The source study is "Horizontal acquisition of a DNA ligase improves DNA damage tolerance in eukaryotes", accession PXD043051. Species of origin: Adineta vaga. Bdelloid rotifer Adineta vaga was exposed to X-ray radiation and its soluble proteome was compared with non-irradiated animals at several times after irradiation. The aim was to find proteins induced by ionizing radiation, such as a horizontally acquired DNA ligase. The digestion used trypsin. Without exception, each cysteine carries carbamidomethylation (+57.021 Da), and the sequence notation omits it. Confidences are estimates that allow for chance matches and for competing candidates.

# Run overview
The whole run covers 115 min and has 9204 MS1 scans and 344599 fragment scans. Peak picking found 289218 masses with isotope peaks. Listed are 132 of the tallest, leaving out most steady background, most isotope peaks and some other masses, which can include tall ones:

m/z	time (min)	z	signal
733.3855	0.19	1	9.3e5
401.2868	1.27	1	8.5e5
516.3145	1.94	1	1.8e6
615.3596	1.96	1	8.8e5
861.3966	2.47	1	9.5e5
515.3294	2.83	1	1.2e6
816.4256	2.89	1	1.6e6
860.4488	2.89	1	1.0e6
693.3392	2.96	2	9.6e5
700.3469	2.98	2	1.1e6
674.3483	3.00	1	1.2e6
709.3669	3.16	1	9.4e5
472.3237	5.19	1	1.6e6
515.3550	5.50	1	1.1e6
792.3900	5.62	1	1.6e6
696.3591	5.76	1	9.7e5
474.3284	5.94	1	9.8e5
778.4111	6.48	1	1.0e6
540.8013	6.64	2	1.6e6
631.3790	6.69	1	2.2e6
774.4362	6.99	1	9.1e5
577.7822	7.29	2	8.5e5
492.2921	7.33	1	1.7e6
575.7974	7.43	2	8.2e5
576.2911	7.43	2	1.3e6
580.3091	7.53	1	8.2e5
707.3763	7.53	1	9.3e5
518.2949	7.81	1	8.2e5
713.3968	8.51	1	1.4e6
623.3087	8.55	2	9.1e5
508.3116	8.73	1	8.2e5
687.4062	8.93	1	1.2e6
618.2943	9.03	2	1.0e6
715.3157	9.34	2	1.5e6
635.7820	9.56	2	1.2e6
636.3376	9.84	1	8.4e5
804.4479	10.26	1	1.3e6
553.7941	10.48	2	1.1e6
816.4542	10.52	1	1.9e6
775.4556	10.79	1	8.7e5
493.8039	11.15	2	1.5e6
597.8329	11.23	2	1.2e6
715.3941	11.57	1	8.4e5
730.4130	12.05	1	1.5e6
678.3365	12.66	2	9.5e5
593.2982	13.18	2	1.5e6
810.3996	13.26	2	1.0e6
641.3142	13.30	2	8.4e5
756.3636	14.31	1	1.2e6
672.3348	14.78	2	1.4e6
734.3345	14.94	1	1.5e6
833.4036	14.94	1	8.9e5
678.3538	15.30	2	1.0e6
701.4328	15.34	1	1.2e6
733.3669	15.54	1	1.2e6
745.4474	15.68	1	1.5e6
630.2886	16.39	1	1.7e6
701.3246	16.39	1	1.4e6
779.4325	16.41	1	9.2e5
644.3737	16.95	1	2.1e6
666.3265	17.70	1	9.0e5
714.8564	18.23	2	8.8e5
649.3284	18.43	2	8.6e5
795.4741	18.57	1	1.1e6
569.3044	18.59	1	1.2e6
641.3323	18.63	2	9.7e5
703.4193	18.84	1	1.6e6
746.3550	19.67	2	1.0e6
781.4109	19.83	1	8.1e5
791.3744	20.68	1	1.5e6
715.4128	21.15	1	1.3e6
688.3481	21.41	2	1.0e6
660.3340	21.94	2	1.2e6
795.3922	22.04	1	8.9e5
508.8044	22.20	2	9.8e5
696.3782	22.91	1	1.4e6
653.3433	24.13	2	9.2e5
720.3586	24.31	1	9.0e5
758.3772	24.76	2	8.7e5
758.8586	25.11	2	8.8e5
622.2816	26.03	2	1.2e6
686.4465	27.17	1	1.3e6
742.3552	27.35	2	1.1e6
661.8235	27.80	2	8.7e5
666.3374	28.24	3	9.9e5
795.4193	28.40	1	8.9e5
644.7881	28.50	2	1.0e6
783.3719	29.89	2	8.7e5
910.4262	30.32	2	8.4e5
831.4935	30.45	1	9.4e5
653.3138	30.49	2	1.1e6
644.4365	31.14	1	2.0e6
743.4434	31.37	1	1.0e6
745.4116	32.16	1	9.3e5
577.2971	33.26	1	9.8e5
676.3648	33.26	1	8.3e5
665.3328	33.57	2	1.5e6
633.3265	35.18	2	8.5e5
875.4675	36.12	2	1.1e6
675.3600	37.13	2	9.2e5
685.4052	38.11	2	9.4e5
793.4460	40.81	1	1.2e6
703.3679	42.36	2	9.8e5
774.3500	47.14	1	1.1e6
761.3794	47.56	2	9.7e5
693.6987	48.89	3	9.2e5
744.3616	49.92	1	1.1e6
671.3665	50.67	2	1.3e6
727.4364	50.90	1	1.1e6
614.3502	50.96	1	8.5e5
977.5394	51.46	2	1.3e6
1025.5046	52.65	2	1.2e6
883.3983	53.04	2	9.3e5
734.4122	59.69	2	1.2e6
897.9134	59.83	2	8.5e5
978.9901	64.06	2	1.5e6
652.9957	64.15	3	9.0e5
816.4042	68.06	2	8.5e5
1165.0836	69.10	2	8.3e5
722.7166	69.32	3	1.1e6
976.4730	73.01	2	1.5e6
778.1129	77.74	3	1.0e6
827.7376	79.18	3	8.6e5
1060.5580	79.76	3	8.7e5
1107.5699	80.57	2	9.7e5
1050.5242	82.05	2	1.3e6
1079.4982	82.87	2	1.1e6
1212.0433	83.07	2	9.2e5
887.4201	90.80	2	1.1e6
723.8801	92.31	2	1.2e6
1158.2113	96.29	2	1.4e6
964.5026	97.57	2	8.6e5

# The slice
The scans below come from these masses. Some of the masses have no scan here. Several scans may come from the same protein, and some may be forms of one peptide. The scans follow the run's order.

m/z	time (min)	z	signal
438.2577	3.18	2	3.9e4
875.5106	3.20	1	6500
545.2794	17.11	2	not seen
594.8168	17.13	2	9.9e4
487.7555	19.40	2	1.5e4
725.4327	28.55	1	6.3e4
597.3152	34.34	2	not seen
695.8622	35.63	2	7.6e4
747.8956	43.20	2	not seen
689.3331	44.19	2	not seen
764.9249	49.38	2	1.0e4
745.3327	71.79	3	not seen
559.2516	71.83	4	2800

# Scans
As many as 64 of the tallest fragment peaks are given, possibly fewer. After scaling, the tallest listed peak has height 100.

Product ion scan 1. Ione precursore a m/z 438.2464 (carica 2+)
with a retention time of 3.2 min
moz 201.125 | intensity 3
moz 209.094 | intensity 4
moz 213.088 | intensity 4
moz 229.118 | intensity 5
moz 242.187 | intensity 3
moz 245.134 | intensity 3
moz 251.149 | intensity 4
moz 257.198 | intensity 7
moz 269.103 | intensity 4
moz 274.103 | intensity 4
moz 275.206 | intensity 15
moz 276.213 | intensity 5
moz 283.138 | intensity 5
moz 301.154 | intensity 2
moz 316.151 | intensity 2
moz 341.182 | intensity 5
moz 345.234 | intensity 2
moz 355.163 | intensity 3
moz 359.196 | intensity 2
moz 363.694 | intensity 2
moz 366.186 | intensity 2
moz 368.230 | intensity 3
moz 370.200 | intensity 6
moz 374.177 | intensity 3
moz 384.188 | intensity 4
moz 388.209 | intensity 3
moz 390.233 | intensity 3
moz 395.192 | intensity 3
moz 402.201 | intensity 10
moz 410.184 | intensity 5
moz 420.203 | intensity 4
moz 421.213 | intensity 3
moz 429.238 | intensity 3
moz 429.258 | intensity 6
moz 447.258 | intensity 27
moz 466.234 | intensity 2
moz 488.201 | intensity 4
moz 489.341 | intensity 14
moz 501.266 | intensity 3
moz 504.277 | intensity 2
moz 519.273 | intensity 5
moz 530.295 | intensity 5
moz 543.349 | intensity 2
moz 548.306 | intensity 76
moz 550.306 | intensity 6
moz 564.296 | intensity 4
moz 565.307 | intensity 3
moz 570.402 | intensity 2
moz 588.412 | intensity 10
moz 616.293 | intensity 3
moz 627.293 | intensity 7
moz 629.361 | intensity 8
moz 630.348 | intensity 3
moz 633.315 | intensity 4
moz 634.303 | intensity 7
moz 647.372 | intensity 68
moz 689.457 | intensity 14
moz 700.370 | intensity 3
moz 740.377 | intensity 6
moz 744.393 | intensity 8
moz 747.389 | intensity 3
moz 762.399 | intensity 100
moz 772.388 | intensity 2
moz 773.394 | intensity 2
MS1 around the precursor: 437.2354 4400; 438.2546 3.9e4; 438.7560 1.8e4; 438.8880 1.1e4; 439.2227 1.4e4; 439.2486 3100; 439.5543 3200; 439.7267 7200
Identified fragments:
275.206,y2 +KK
390.233,y3 +D
447.258,y4 +G
548.306,y5 +T
647.372,y6 +V
762.399,y7 +D
229.118,b2 +LD
429.238,b4 +VT
257.198,y2-H2O
530.295,y5-H2O
629.361,y6-H2O
630.348,y6-NH3
744.393,y7-H2O
201.125,a2
274.103,internal TGD
316.151,internal DVT
402.201,internal TGDK
Hits:
1. LDVTGDKK - strong, 95%
From: EF-hand domain-containing protein (EDS130_LOCUS23122, A0A814TE72, Adineta ricciae)

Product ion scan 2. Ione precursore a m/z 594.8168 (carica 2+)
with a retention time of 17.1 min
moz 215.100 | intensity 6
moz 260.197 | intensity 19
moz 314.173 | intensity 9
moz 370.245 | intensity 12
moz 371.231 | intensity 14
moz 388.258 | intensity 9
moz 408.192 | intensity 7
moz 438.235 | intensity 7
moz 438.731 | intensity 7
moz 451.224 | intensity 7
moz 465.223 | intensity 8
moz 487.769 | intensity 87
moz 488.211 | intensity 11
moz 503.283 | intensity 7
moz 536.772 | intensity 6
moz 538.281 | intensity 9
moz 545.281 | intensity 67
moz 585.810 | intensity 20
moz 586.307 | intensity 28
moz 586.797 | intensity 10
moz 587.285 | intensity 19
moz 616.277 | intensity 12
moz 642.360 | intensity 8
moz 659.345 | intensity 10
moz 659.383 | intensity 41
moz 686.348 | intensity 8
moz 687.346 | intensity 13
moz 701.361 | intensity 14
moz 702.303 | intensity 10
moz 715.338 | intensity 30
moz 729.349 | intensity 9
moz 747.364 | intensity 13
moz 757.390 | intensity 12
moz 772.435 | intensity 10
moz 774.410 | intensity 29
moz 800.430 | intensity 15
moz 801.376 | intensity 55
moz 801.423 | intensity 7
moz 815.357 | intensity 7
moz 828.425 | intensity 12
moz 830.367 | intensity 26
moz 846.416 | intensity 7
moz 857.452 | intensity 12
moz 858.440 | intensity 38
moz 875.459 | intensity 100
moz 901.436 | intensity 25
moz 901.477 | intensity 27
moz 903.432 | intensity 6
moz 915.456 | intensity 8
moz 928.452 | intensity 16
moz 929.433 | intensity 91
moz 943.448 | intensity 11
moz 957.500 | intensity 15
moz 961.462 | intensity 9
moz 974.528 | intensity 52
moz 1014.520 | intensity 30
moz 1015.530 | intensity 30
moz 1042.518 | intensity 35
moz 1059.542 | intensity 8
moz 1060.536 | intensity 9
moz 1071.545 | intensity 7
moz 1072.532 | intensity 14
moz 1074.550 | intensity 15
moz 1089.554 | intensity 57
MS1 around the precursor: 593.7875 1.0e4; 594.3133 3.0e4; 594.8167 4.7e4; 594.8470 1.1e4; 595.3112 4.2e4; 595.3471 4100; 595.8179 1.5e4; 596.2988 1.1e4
Identified fragments:
260.197,y2 +IK
388.258,y3 +Q
503.283,y4 +D
659.383,y5 +R
774.410,y6 +D
875.459,y7 +T
438.235,y7++
974.528,y8 +V
487.769,y8++
1089.554,y9 +D
545.281,y9++
215.100,b2 +VD
314.173,b3 +V
686.348,b6 +TDR
801.376,b7 +D
929.433,b8 +Q
465.223,b8++
1042.518,b9 +I
370.245,y3-H2O
371.231,y3-NH3
642.360,y5-NH3
757.390,y6-NH3
857.452,y7-H2O
858.440,y7-NH3
957.500,y8-NH3
1071.545,y9-H2O
1072.532,y9-NH3
536.772,y9-NH3++
901.436,a8
1014.520,a9
585.810,p-H2O++
586.307,p-NH3++
488.211,internal TDRD
1015.530,a9 isotope
Hits:
1. VDVTDRDQIK - very strong, 99%
From: Oxidoreductase (EDS130_LOCUS7205, A0A816FLI3, Adineta ricciae)

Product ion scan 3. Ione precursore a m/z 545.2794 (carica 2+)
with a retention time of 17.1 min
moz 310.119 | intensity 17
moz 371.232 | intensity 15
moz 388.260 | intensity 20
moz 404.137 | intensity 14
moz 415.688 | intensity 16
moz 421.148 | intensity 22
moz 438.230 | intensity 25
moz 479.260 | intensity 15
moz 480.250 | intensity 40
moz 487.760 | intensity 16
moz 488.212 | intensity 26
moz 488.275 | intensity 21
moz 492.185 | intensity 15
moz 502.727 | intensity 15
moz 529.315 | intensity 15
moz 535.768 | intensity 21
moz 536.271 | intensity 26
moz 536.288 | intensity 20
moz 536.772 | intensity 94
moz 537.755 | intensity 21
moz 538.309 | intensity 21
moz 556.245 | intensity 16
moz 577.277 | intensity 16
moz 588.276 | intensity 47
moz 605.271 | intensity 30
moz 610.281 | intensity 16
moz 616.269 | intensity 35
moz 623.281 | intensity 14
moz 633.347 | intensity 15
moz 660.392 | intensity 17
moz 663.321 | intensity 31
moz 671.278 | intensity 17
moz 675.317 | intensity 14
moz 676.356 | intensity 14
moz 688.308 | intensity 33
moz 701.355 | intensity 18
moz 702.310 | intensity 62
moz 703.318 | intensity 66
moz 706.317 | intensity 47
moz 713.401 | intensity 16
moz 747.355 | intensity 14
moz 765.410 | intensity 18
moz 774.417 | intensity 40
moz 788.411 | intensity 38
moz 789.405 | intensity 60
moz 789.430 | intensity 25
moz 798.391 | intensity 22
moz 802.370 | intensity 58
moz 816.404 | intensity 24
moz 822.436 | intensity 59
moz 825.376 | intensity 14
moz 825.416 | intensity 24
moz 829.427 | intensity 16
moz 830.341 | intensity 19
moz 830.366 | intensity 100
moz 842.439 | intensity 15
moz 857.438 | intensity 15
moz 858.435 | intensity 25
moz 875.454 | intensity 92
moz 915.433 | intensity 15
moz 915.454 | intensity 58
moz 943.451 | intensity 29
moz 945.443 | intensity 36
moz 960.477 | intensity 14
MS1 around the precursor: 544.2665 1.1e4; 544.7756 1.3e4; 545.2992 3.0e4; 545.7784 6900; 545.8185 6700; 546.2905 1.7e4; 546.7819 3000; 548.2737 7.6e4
Against scan 2, the neutral mass is about 99.07 Da lighter. Recurring here: scan 2's y3, y6, y7, y7++ and y8++. Shifted by that mass, divided by the ion's charge: scan 2's b7 to 702.310 (b6 here), b8 to 830.366 (b7 here), b8++ to 415.688 (b7++ here), b9 to 943.451 (b8 here).
Identified fragments:
388.260,y3 +QIK
774.417,y6 +DRD
875.454,y7 +T
438.230,y7++
487.760,y8++ +V
702.310,b6
830.366,b7 +Q
415.688,b7++
943.451,b8 +I
371.232,y3-NH3
857.438,y7-H2O
858.435,y7-NH3
479.260,y8-NH3++
802.370,a7
915.454,a8
536.271,p-H2O++
536.772,p-NH3++
488.212,internal TDRD
Hits:
1. DVTDRDQIK - very strong, 99%
From: Oxidoreductase (EDS130_LOCUS7205, A0A816FLI3, Adineta ricciae)

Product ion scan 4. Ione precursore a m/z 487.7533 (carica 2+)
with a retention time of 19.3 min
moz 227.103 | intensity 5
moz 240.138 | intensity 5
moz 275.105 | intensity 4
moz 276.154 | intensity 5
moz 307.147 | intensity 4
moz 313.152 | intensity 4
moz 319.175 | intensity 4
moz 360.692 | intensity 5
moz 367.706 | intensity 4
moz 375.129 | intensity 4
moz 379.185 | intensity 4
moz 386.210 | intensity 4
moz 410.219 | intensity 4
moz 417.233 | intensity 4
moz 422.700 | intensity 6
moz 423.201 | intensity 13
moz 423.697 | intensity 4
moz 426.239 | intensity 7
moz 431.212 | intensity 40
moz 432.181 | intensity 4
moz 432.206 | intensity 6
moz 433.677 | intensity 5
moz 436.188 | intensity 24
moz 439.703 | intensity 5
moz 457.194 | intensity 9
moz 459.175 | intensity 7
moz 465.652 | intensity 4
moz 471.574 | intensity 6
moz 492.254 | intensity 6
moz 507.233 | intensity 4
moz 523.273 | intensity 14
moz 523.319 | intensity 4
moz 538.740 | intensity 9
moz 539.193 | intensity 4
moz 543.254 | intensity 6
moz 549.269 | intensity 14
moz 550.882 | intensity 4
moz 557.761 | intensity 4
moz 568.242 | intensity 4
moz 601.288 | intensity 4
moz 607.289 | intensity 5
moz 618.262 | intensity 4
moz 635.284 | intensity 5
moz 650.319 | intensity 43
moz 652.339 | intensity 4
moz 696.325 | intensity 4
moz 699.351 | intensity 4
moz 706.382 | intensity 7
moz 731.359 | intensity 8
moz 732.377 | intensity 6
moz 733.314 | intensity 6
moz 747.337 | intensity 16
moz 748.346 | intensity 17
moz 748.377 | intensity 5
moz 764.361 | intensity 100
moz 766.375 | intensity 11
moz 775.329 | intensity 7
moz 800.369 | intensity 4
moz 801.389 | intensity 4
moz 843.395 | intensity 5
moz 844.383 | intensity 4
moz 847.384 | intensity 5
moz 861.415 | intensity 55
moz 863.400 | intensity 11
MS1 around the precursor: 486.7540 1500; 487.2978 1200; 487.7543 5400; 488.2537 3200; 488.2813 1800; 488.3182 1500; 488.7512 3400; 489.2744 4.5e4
Identified fragments:
276.154,y2 +EK
436.188,y3 +C
549.269,y4 +I
650.319,y5 +T
764.361,y6 +N
861.415,y7 +P
431.212,y7++
426.239,b4
699.351,b6 +IC
747.337,y6-NH3
843.395,y7-H2O
844.383,y7-NH3
422.700,y7-NH3++
313.152,internal PNT
Hits:
1. LPNTICEK - very strong, 99%
From: Oxidoreductase (EDS130_LOCUS7205, A0A816FLI3, Adineta ricciae)

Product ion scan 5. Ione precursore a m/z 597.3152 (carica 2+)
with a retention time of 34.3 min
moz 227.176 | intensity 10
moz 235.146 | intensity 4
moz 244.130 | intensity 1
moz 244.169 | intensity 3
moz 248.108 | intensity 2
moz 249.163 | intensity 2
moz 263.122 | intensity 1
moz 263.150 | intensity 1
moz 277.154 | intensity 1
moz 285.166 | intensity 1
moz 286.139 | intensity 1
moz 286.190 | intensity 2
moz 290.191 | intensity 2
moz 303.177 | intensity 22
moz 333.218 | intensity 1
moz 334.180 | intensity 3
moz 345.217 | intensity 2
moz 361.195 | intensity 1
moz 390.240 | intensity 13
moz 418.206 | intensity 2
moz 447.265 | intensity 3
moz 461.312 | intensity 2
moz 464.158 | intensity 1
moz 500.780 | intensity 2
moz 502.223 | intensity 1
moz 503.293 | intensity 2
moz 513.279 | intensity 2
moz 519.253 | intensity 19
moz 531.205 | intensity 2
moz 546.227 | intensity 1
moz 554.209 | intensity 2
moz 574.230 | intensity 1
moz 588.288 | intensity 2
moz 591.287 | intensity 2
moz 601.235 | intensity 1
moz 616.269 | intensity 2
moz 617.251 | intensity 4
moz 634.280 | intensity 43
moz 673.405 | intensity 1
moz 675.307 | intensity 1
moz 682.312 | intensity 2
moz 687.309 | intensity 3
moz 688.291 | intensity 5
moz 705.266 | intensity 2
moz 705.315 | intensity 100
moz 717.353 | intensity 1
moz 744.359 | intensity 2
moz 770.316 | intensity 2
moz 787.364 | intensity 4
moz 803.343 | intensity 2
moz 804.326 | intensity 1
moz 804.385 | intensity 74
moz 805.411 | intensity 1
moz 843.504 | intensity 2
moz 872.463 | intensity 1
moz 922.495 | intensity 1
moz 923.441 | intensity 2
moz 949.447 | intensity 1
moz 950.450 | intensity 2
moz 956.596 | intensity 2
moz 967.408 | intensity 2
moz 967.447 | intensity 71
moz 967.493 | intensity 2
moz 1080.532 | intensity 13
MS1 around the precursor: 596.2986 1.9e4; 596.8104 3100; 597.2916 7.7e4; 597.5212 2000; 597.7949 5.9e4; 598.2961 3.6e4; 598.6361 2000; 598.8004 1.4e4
Identified fragments:
303.177,y2 +QR
418.206,y3 +D
519.253,y4 +T
634.280,y5 +D
705.315,y6 +A
804.385,y7 +V
967.447,y8 +Y
1080.532,y9 +L
227.176,b2 +IL
390.240,b3 +Y
285.166,y2-H2O
502.223,y4-NH3
616.269,y5-H2O
617.251,y5-NH3
687.309,y6-H2O
688.291,y6-NH3
787.364,y7-NH3
949.447,y8-H2O
277.154,internal LY
286.139,internal VAD
Hits:
1. ILYVADTDQR - very strong, 99%
From: PCI domain-containing protein (OKA104_LOCUS43, A0A813P8I0, Adineta steineri)

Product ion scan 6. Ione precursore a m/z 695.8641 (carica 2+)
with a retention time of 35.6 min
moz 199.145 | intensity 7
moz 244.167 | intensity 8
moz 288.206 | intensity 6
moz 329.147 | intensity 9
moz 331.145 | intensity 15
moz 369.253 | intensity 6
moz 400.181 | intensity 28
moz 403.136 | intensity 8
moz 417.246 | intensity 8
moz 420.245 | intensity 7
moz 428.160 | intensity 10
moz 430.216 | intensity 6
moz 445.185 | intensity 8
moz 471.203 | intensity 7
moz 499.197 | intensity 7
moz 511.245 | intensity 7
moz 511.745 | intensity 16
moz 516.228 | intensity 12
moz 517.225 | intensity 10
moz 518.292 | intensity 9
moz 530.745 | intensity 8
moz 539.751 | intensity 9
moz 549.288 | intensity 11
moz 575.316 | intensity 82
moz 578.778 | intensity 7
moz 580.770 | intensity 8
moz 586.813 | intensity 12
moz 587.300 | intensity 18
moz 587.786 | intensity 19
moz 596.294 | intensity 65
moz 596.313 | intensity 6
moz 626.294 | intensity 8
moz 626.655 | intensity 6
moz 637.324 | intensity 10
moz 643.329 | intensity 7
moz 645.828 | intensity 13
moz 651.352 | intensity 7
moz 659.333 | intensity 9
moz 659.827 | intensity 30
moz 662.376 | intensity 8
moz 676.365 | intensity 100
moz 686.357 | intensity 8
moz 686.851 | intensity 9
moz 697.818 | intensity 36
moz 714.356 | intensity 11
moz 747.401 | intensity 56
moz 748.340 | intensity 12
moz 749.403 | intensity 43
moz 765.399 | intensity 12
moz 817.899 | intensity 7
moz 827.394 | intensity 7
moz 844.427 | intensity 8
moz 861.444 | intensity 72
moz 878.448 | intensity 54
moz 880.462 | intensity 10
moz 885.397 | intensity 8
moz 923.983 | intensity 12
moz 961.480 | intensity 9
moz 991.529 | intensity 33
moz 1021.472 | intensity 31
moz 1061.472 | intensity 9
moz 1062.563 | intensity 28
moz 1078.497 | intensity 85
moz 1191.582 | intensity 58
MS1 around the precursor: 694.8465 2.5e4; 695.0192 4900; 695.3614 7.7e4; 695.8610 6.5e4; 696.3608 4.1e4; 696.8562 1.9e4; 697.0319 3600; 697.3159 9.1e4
Identified fragments:
420.245,y4
549.288,y5 +E
662.376,y6 +L
749.403,y7 +S
878.448,y8 +E
991.529,y9 +I
1062.563,y10 +A
329.147,b3 +AEQ
400.181,b4 +A
586.813,y11-H2O++
587.300,y11-NH3++
686.851,p-H2O++
Hits:
1. AEQAIESLETTAK - strong, 90%
From: PCI domain-containing protein (OKA104_LOCUS43, A0A813P8I0, Adineta steineri)
Probable co-eluting peptide: VVLGCNATGTELR (2+), giving b2 199.145, y2 288.206, y3 417.246, y4 518.292, y5 575.316, y6 676.365, b7 714.356, y7 747.401, y8 861.444, y9 1021.472, y10 1078.497, y11 1191.582

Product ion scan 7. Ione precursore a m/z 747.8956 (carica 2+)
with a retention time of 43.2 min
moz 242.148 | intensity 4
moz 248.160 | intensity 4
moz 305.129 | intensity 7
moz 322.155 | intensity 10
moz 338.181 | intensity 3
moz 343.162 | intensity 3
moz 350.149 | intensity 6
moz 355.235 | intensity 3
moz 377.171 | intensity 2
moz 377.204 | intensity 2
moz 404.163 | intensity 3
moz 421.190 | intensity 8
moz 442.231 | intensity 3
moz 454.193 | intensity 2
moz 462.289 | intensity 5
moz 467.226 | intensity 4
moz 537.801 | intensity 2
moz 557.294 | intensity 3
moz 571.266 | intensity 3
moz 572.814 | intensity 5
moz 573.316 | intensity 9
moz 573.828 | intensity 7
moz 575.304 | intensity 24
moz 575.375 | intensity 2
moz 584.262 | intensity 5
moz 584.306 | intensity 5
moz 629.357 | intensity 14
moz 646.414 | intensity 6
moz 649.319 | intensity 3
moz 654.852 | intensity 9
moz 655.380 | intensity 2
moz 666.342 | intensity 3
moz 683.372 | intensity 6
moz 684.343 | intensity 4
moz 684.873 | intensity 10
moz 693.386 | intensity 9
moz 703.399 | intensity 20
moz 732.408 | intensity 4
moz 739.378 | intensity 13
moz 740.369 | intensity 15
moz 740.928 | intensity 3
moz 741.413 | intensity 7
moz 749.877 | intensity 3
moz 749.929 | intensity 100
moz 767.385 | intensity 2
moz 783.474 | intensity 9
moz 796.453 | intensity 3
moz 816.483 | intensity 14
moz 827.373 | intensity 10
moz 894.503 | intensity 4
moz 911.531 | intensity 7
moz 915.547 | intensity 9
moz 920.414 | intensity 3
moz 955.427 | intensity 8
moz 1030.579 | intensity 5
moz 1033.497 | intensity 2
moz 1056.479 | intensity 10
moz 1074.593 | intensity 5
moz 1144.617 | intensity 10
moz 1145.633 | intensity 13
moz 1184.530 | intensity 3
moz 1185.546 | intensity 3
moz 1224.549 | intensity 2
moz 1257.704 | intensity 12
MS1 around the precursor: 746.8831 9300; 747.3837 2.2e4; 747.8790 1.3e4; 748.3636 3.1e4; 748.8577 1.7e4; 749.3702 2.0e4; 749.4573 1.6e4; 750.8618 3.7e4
Identified fragments:
248.160,y2 +TK
462.289,y4 +TI
575.375,y5 +L
646.414,y6 +A
783.474,y7 +H
911.531,y8 +Q
1074.593,y9 +Y
537.801,y9++
1145.633,y10 +A
573.316,y10++
654.852,y11++ +Y
350.149,b2 +WY
421.190,b3 +A
920.414,b7
1033.497,b8 +L
894.503,y8-NH3
322.155,a2
739.378,p-NH3++
Hits:
1. WYAYQHALTITK - very strong, 99%
From: PCI domain-containing protein (OKA104_LOCUS43, A0A813P8I0, Adineta steineri)

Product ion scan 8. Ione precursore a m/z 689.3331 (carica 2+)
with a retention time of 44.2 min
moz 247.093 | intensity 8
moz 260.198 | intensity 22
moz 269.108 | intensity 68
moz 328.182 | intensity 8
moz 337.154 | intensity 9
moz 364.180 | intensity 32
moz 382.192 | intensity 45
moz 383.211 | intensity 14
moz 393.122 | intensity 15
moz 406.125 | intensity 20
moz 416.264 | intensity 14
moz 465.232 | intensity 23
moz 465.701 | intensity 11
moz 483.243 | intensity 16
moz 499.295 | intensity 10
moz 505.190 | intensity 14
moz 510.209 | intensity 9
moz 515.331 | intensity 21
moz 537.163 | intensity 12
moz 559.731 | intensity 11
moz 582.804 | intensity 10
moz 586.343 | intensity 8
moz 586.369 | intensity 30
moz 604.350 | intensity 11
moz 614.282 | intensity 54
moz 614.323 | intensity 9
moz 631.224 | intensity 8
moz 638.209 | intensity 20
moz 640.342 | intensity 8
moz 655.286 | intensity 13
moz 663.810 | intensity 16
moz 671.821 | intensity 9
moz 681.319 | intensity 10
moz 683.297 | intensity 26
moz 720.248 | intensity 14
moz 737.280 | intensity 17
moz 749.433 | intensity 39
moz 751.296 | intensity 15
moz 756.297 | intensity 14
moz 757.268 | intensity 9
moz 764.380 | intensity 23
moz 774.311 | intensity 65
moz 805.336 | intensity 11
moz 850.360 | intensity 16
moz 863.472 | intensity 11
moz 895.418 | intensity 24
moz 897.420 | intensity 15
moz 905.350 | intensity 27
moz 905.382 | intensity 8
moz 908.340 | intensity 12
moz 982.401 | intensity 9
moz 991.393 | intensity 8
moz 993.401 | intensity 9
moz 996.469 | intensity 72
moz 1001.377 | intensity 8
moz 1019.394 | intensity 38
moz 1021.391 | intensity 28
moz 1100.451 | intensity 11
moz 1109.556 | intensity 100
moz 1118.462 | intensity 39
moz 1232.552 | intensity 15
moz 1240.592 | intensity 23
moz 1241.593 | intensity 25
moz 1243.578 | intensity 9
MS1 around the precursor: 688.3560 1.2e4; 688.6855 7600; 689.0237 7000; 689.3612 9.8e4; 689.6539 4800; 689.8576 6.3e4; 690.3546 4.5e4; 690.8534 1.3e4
Identified fragments:
260.198,y2 +IK
604.350,y5 +MNV
764.380,y6 +C
895.418,y7 +M
996.469,y8 +T
1109.556,y9 +I
1240.592,y10 +M
269.108,b2 +HM
382.192,b3 +I
483.243,b4 +T
614.282,b5 +M
774.311,b6 +C
905.350,b7 +M
1019.394,b8 +N
1118.462,b9 +V
559.731,b9++
364.180,b3-H2O
465.232,b4-H2O
756.297,b6-H2O
1001.377,b8-H2O
1100.451,b9-H2O
991.393,a8
406.125,internal CMN
505.190,internal CMNV
537.163,internal MCMN
1241.593,y10 isotope
Hits:
1. HMITMCMNVIK - very strong, 99%
From: PCI domain-containing protein (OKA104_LOCUS43, A0A813P8I0, Adineta steineri)

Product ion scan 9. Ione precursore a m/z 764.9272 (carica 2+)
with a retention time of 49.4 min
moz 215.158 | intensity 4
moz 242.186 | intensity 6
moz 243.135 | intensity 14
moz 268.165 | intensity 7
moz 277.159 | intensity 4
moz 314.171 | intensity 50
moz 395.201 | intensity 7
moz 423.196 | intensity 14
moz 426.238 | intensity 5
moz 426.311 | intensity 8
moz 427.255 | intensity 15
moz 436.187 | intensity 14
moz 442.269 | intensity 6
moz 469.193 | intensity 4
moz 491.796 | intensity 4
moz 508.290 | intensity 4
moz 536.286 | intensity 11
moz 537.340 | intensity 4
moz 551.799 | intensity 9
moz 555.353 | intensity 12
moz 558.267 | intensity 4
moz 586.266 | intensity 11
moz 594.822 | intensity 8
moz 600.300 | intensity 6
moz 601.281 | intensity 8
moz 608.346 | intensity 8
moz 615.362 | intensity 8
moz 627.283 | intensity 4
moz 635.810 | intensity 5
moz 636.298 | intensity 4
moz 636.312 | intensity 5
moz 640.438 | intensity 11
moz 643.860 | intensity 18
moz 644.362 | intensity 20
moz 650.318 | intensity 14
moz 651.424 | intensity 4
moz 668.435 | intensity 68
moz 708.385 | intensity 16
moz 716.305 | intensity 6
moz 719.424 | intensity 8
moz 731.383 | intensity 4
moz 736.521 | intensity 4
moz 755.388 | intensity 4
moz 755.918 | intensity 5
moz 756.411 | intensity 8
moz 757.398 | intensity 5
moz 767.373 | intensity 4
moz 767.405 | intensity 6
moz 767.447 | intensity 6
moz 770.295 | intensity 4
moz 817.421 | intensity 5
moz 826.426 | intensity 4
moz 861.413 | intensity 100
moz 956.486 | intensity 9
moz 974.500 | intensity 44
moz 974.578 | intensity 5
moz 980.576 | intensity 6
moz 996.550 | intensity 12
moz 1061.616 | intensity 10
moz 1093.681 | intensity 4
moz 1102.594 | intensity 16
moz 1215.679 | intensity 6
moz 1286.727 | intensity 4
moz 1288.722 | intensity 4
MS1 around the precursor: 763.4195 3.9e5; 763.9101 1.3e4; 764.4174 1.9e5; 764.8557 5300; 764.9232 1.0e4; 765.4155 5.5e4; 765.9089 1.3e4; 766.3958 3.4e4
Against scan 4, this peptide measures about 554.35 Da heavier. The peaks in common include that scan's y3, y5 and y7. Moved by the same mass, divided by the ion's charge: that scan's b4 to 980.576 (b9 here), y7++ to 708.385 (y12++ here).
Identified fragments:
436.187,y3 +CEK
650.318,y5 +TI
861.413,y7 +PN
974.500,y8 +L
1102.594,y9 +K
551.799,y9++
1215.679,y10 +L
608.346,y10++
1286.727,y11 +A
643.860,y11++
708.385,y12++ +E
243.135,b2 +LE
314.171,b3 +A
427.255,b4 +L
555.353,b5 +K
668.435,b6 +L
980.576,b9 +PNT
956.486,y8-H2O
537.340,b5-H2O
640.438,a6
755.918,p-H2O++
756.411,p-NH3++
242.186,internal LK
426.238,internal LPNT
426.311,internal ALKL
442.269,internal EALK
586.266,internal PNTIC
644.362,y11++ isotope
Hits:
1. LEALKLPNTICEK - very strong, 99%
From: Oxidoreductase (EDS130_LOCUS7205, A0A816FLI3, Adineta ricciae)

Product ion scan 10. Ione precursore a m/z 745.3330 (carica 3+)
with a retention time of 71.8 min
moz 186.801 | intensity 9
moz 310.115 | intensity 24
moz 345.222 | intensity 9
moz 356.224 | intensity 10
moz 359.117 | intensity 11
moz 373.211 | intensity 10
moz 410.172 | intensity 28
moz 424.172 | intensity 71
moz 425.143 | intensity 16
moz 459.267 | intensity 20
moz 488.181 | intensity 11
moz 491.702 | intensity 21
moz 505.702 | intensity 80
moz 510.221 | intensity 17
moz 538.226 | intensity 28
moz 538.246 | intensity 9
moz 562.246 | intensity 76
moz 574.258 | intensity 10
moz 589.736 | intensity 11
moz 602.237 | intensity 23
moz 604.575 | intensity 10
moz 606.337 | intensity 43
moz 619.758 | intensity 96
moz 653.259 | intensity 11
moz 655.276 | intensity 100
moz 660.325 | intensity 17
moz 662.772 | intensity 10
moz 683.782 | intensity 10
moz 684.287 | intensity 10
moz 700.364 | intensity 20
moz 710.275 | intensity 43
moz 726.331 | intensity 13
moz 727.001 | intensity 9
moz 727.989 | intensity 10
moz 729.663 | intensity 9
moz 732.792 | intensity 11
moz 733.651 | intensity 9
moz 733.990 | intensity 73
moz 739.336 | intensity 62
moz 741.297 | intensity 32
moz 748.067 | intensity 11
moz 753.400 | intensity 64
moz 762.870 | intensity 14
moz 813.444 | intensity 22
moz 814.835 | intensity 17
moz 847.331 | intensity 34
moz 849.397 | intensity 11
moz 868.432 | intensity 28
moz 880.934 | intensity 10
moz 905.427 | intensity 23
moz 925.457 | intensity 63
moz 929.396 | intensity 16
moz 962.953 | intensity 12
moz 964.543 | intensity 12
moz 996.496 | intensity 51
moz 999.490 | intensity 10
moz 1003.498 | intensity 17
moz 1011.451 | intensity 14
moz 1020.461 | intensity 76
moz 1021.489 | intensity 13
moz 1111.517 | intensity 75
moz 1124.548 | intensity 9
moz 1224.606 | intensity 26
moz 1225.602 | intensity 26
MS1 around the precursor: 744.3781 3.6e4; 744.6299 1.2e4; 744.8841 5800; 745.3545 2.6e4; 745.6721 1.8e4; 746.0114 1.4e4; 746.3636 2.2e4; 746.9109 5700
Identified fragments:
345.222,y3 +AVR
459.267,y4 +N
606.337,y5 +F
753.400,y6 +F
868.432,y7 +D
925.457,y8 +G
996.496,y9 +A
1111.517,y10 +D
1224.606,y11 +L
762.870,y13++ +HY
905.427,y16++ +LGD
962.953,y17++ +D
1020.461,y18++ +D
726.331,y19+++ +H
310.115,b3 +GHD
425.143,b4 +D
538.226,b5 +L
710.275,b7 +GD
847.331,b8 +H
424.172,b8++
505.702,b9++ +Y
562.246,b10++ +L
619.758,b11++ +D
655.276,b12++ +A
683.782,b13++ +G
741.297,b14++ +D
814.835,b15++ +F
1011.451,y18-H2O++
739.336,p-H2O+++
359.117,internal DAGD
410.172,internal DFF
684.287,b13++ isotope
1225.602,y11 isotope
Hits:
1. GHDDLGDHYLDAGDFFNAVR - very strong, 99%
From: PCI domain-containing protein (OKA104_LOCUS43, A0A813P8I0, Adineta steineri)

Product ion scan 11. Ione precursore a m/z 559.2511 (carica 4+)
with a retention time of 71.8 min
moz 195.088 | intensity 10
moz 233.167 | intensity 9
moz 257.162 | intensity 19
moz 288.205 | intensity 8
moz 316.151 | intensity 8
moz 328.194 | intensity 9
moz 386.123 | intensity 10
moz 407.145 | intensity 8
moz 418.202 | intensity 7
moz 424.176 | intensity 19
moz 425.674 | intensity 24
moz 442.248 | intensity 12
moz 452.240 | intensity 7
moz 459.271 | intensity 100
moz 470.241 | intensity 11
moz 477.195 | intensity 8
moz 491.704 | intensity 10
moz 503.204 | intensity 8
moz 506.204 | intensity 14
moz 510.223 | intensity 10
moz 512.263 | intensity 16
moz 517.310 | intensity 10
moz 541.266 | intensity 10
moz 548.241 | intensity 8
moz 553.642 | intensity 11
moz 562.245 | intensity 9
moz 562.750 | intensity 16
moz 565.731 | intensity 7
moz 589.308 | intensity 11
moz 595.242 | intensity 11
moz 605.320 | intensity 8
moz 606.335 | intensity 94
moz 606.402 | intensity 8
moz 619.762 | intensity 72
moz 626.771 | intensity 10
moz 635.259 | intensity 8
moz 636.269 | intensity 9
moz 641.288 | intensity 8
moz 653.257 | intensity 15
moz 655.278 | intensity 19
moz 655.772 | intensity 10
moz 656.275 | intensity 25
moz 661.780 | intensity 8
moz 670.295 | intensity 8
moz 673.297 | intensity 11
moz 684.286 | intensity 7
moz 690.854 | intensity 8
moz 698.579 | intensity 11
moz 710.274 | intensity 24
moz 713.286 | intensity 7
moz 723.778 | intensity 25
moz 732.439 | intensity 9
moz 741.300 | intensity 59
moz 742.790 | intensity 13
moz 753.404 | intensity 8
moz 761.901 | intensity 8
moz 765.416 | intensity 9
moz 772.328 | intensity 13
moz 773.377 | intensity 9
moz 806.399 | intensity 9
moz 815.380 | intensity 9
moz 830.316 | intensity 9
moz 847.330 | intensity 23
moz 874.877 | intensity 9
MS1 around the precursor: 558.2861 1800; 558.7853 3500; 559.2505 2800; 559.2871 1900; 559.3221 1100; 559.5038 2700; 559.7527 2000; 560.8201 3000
The same neutral mass as scan 10, at another charge and at about the same time. Shared peaks include scan 10's b8++, b10++, b11++, b12++, b14++, y4, y5 and y6.
Identified fragments:
459.271,y4
606.335,y5 +F
753.404,y6 +F
195.088,b2 +GH
595.242,b6
710.274,b7 +D
847.330,b8 +H
424.176,b8++
562.245,b10++ +YL
619.762,b11++ +D
655.278,b12++ +A
741.300,b14++ +GD
257.162,y2-NH3
328.194,y3-NH3
442.248,y4-NH3
589.308,y5-NH3
Hits:
1. GHDDLGDHYLDAGDFFNAVR - very strong, 99%
From: PCI domain-containing protein (OKA104_LOCUS43, A0A813P8I0, Adineta steineri)

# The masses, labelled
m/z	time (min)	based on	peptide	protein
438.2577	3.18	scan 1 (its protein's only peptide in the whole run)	LDVTGDKK	EF-hand domain-containing protein (A0A814TE72) (rests on one peptide)
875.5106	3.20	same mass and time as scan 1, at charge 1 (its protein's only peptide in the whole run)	LDVTGDKK	EF-hand domain-containing protein (A0A814TE72) (rests on one peptide)
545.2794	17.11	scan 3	DVTDRDQIK	Oxidoreductase (A0A816FLI3)
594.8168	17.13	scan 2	VDVTDRDQIK	Oxidoreductase (A0A816FLI3)
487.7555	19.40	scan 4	LPNTICEK	Oxidoreductase (A0A816FLI3)
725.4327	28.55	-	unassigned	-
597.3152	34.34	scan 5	ILYVADTDQR	PCI domain-containing protein (A0A813P8I0)
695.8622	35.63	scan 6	AEQAIESLETTAK	PCI domain-containing protein (A0A813P8I0)
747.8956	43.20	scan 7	WYAYQHALTITK	PCI domain-containing protein (A0A813P8I0)
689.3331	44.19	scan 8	HMITMCMNVIK	PCI domain-containing protein (A0A813P8I0)
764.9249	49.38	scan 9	LEALKLPNTICEK	Oxidoreductase (A0A816FLI3)
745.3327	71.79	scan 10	GHDDLGDHYLDAGDFFNAVR	PCI domain-containing protein (A0A813P8I0)
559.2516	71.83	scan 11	GHDDLGDHYLDAGDFFNAVR	PCI domain-containing protein (A0A813P8I0)

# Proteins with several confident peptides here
- Scans 2, 3, 4 and 9: 4 peptides of Oxidoreductase (EDS130_LOCUS7205, A0A816FLI3, Adineta ricciae). These scans cover residues 41-63 of its 241 residues.
- Scans 5, 6, 7, 8, 10 and 11: 5 peptides of PCI domain-containing protein (OKA104_LOCUS43, A0A813P8I0, Adineta steineri). These scans cover residues 151-170, 184-194, 212-224 and 431-452 of its 518 residues.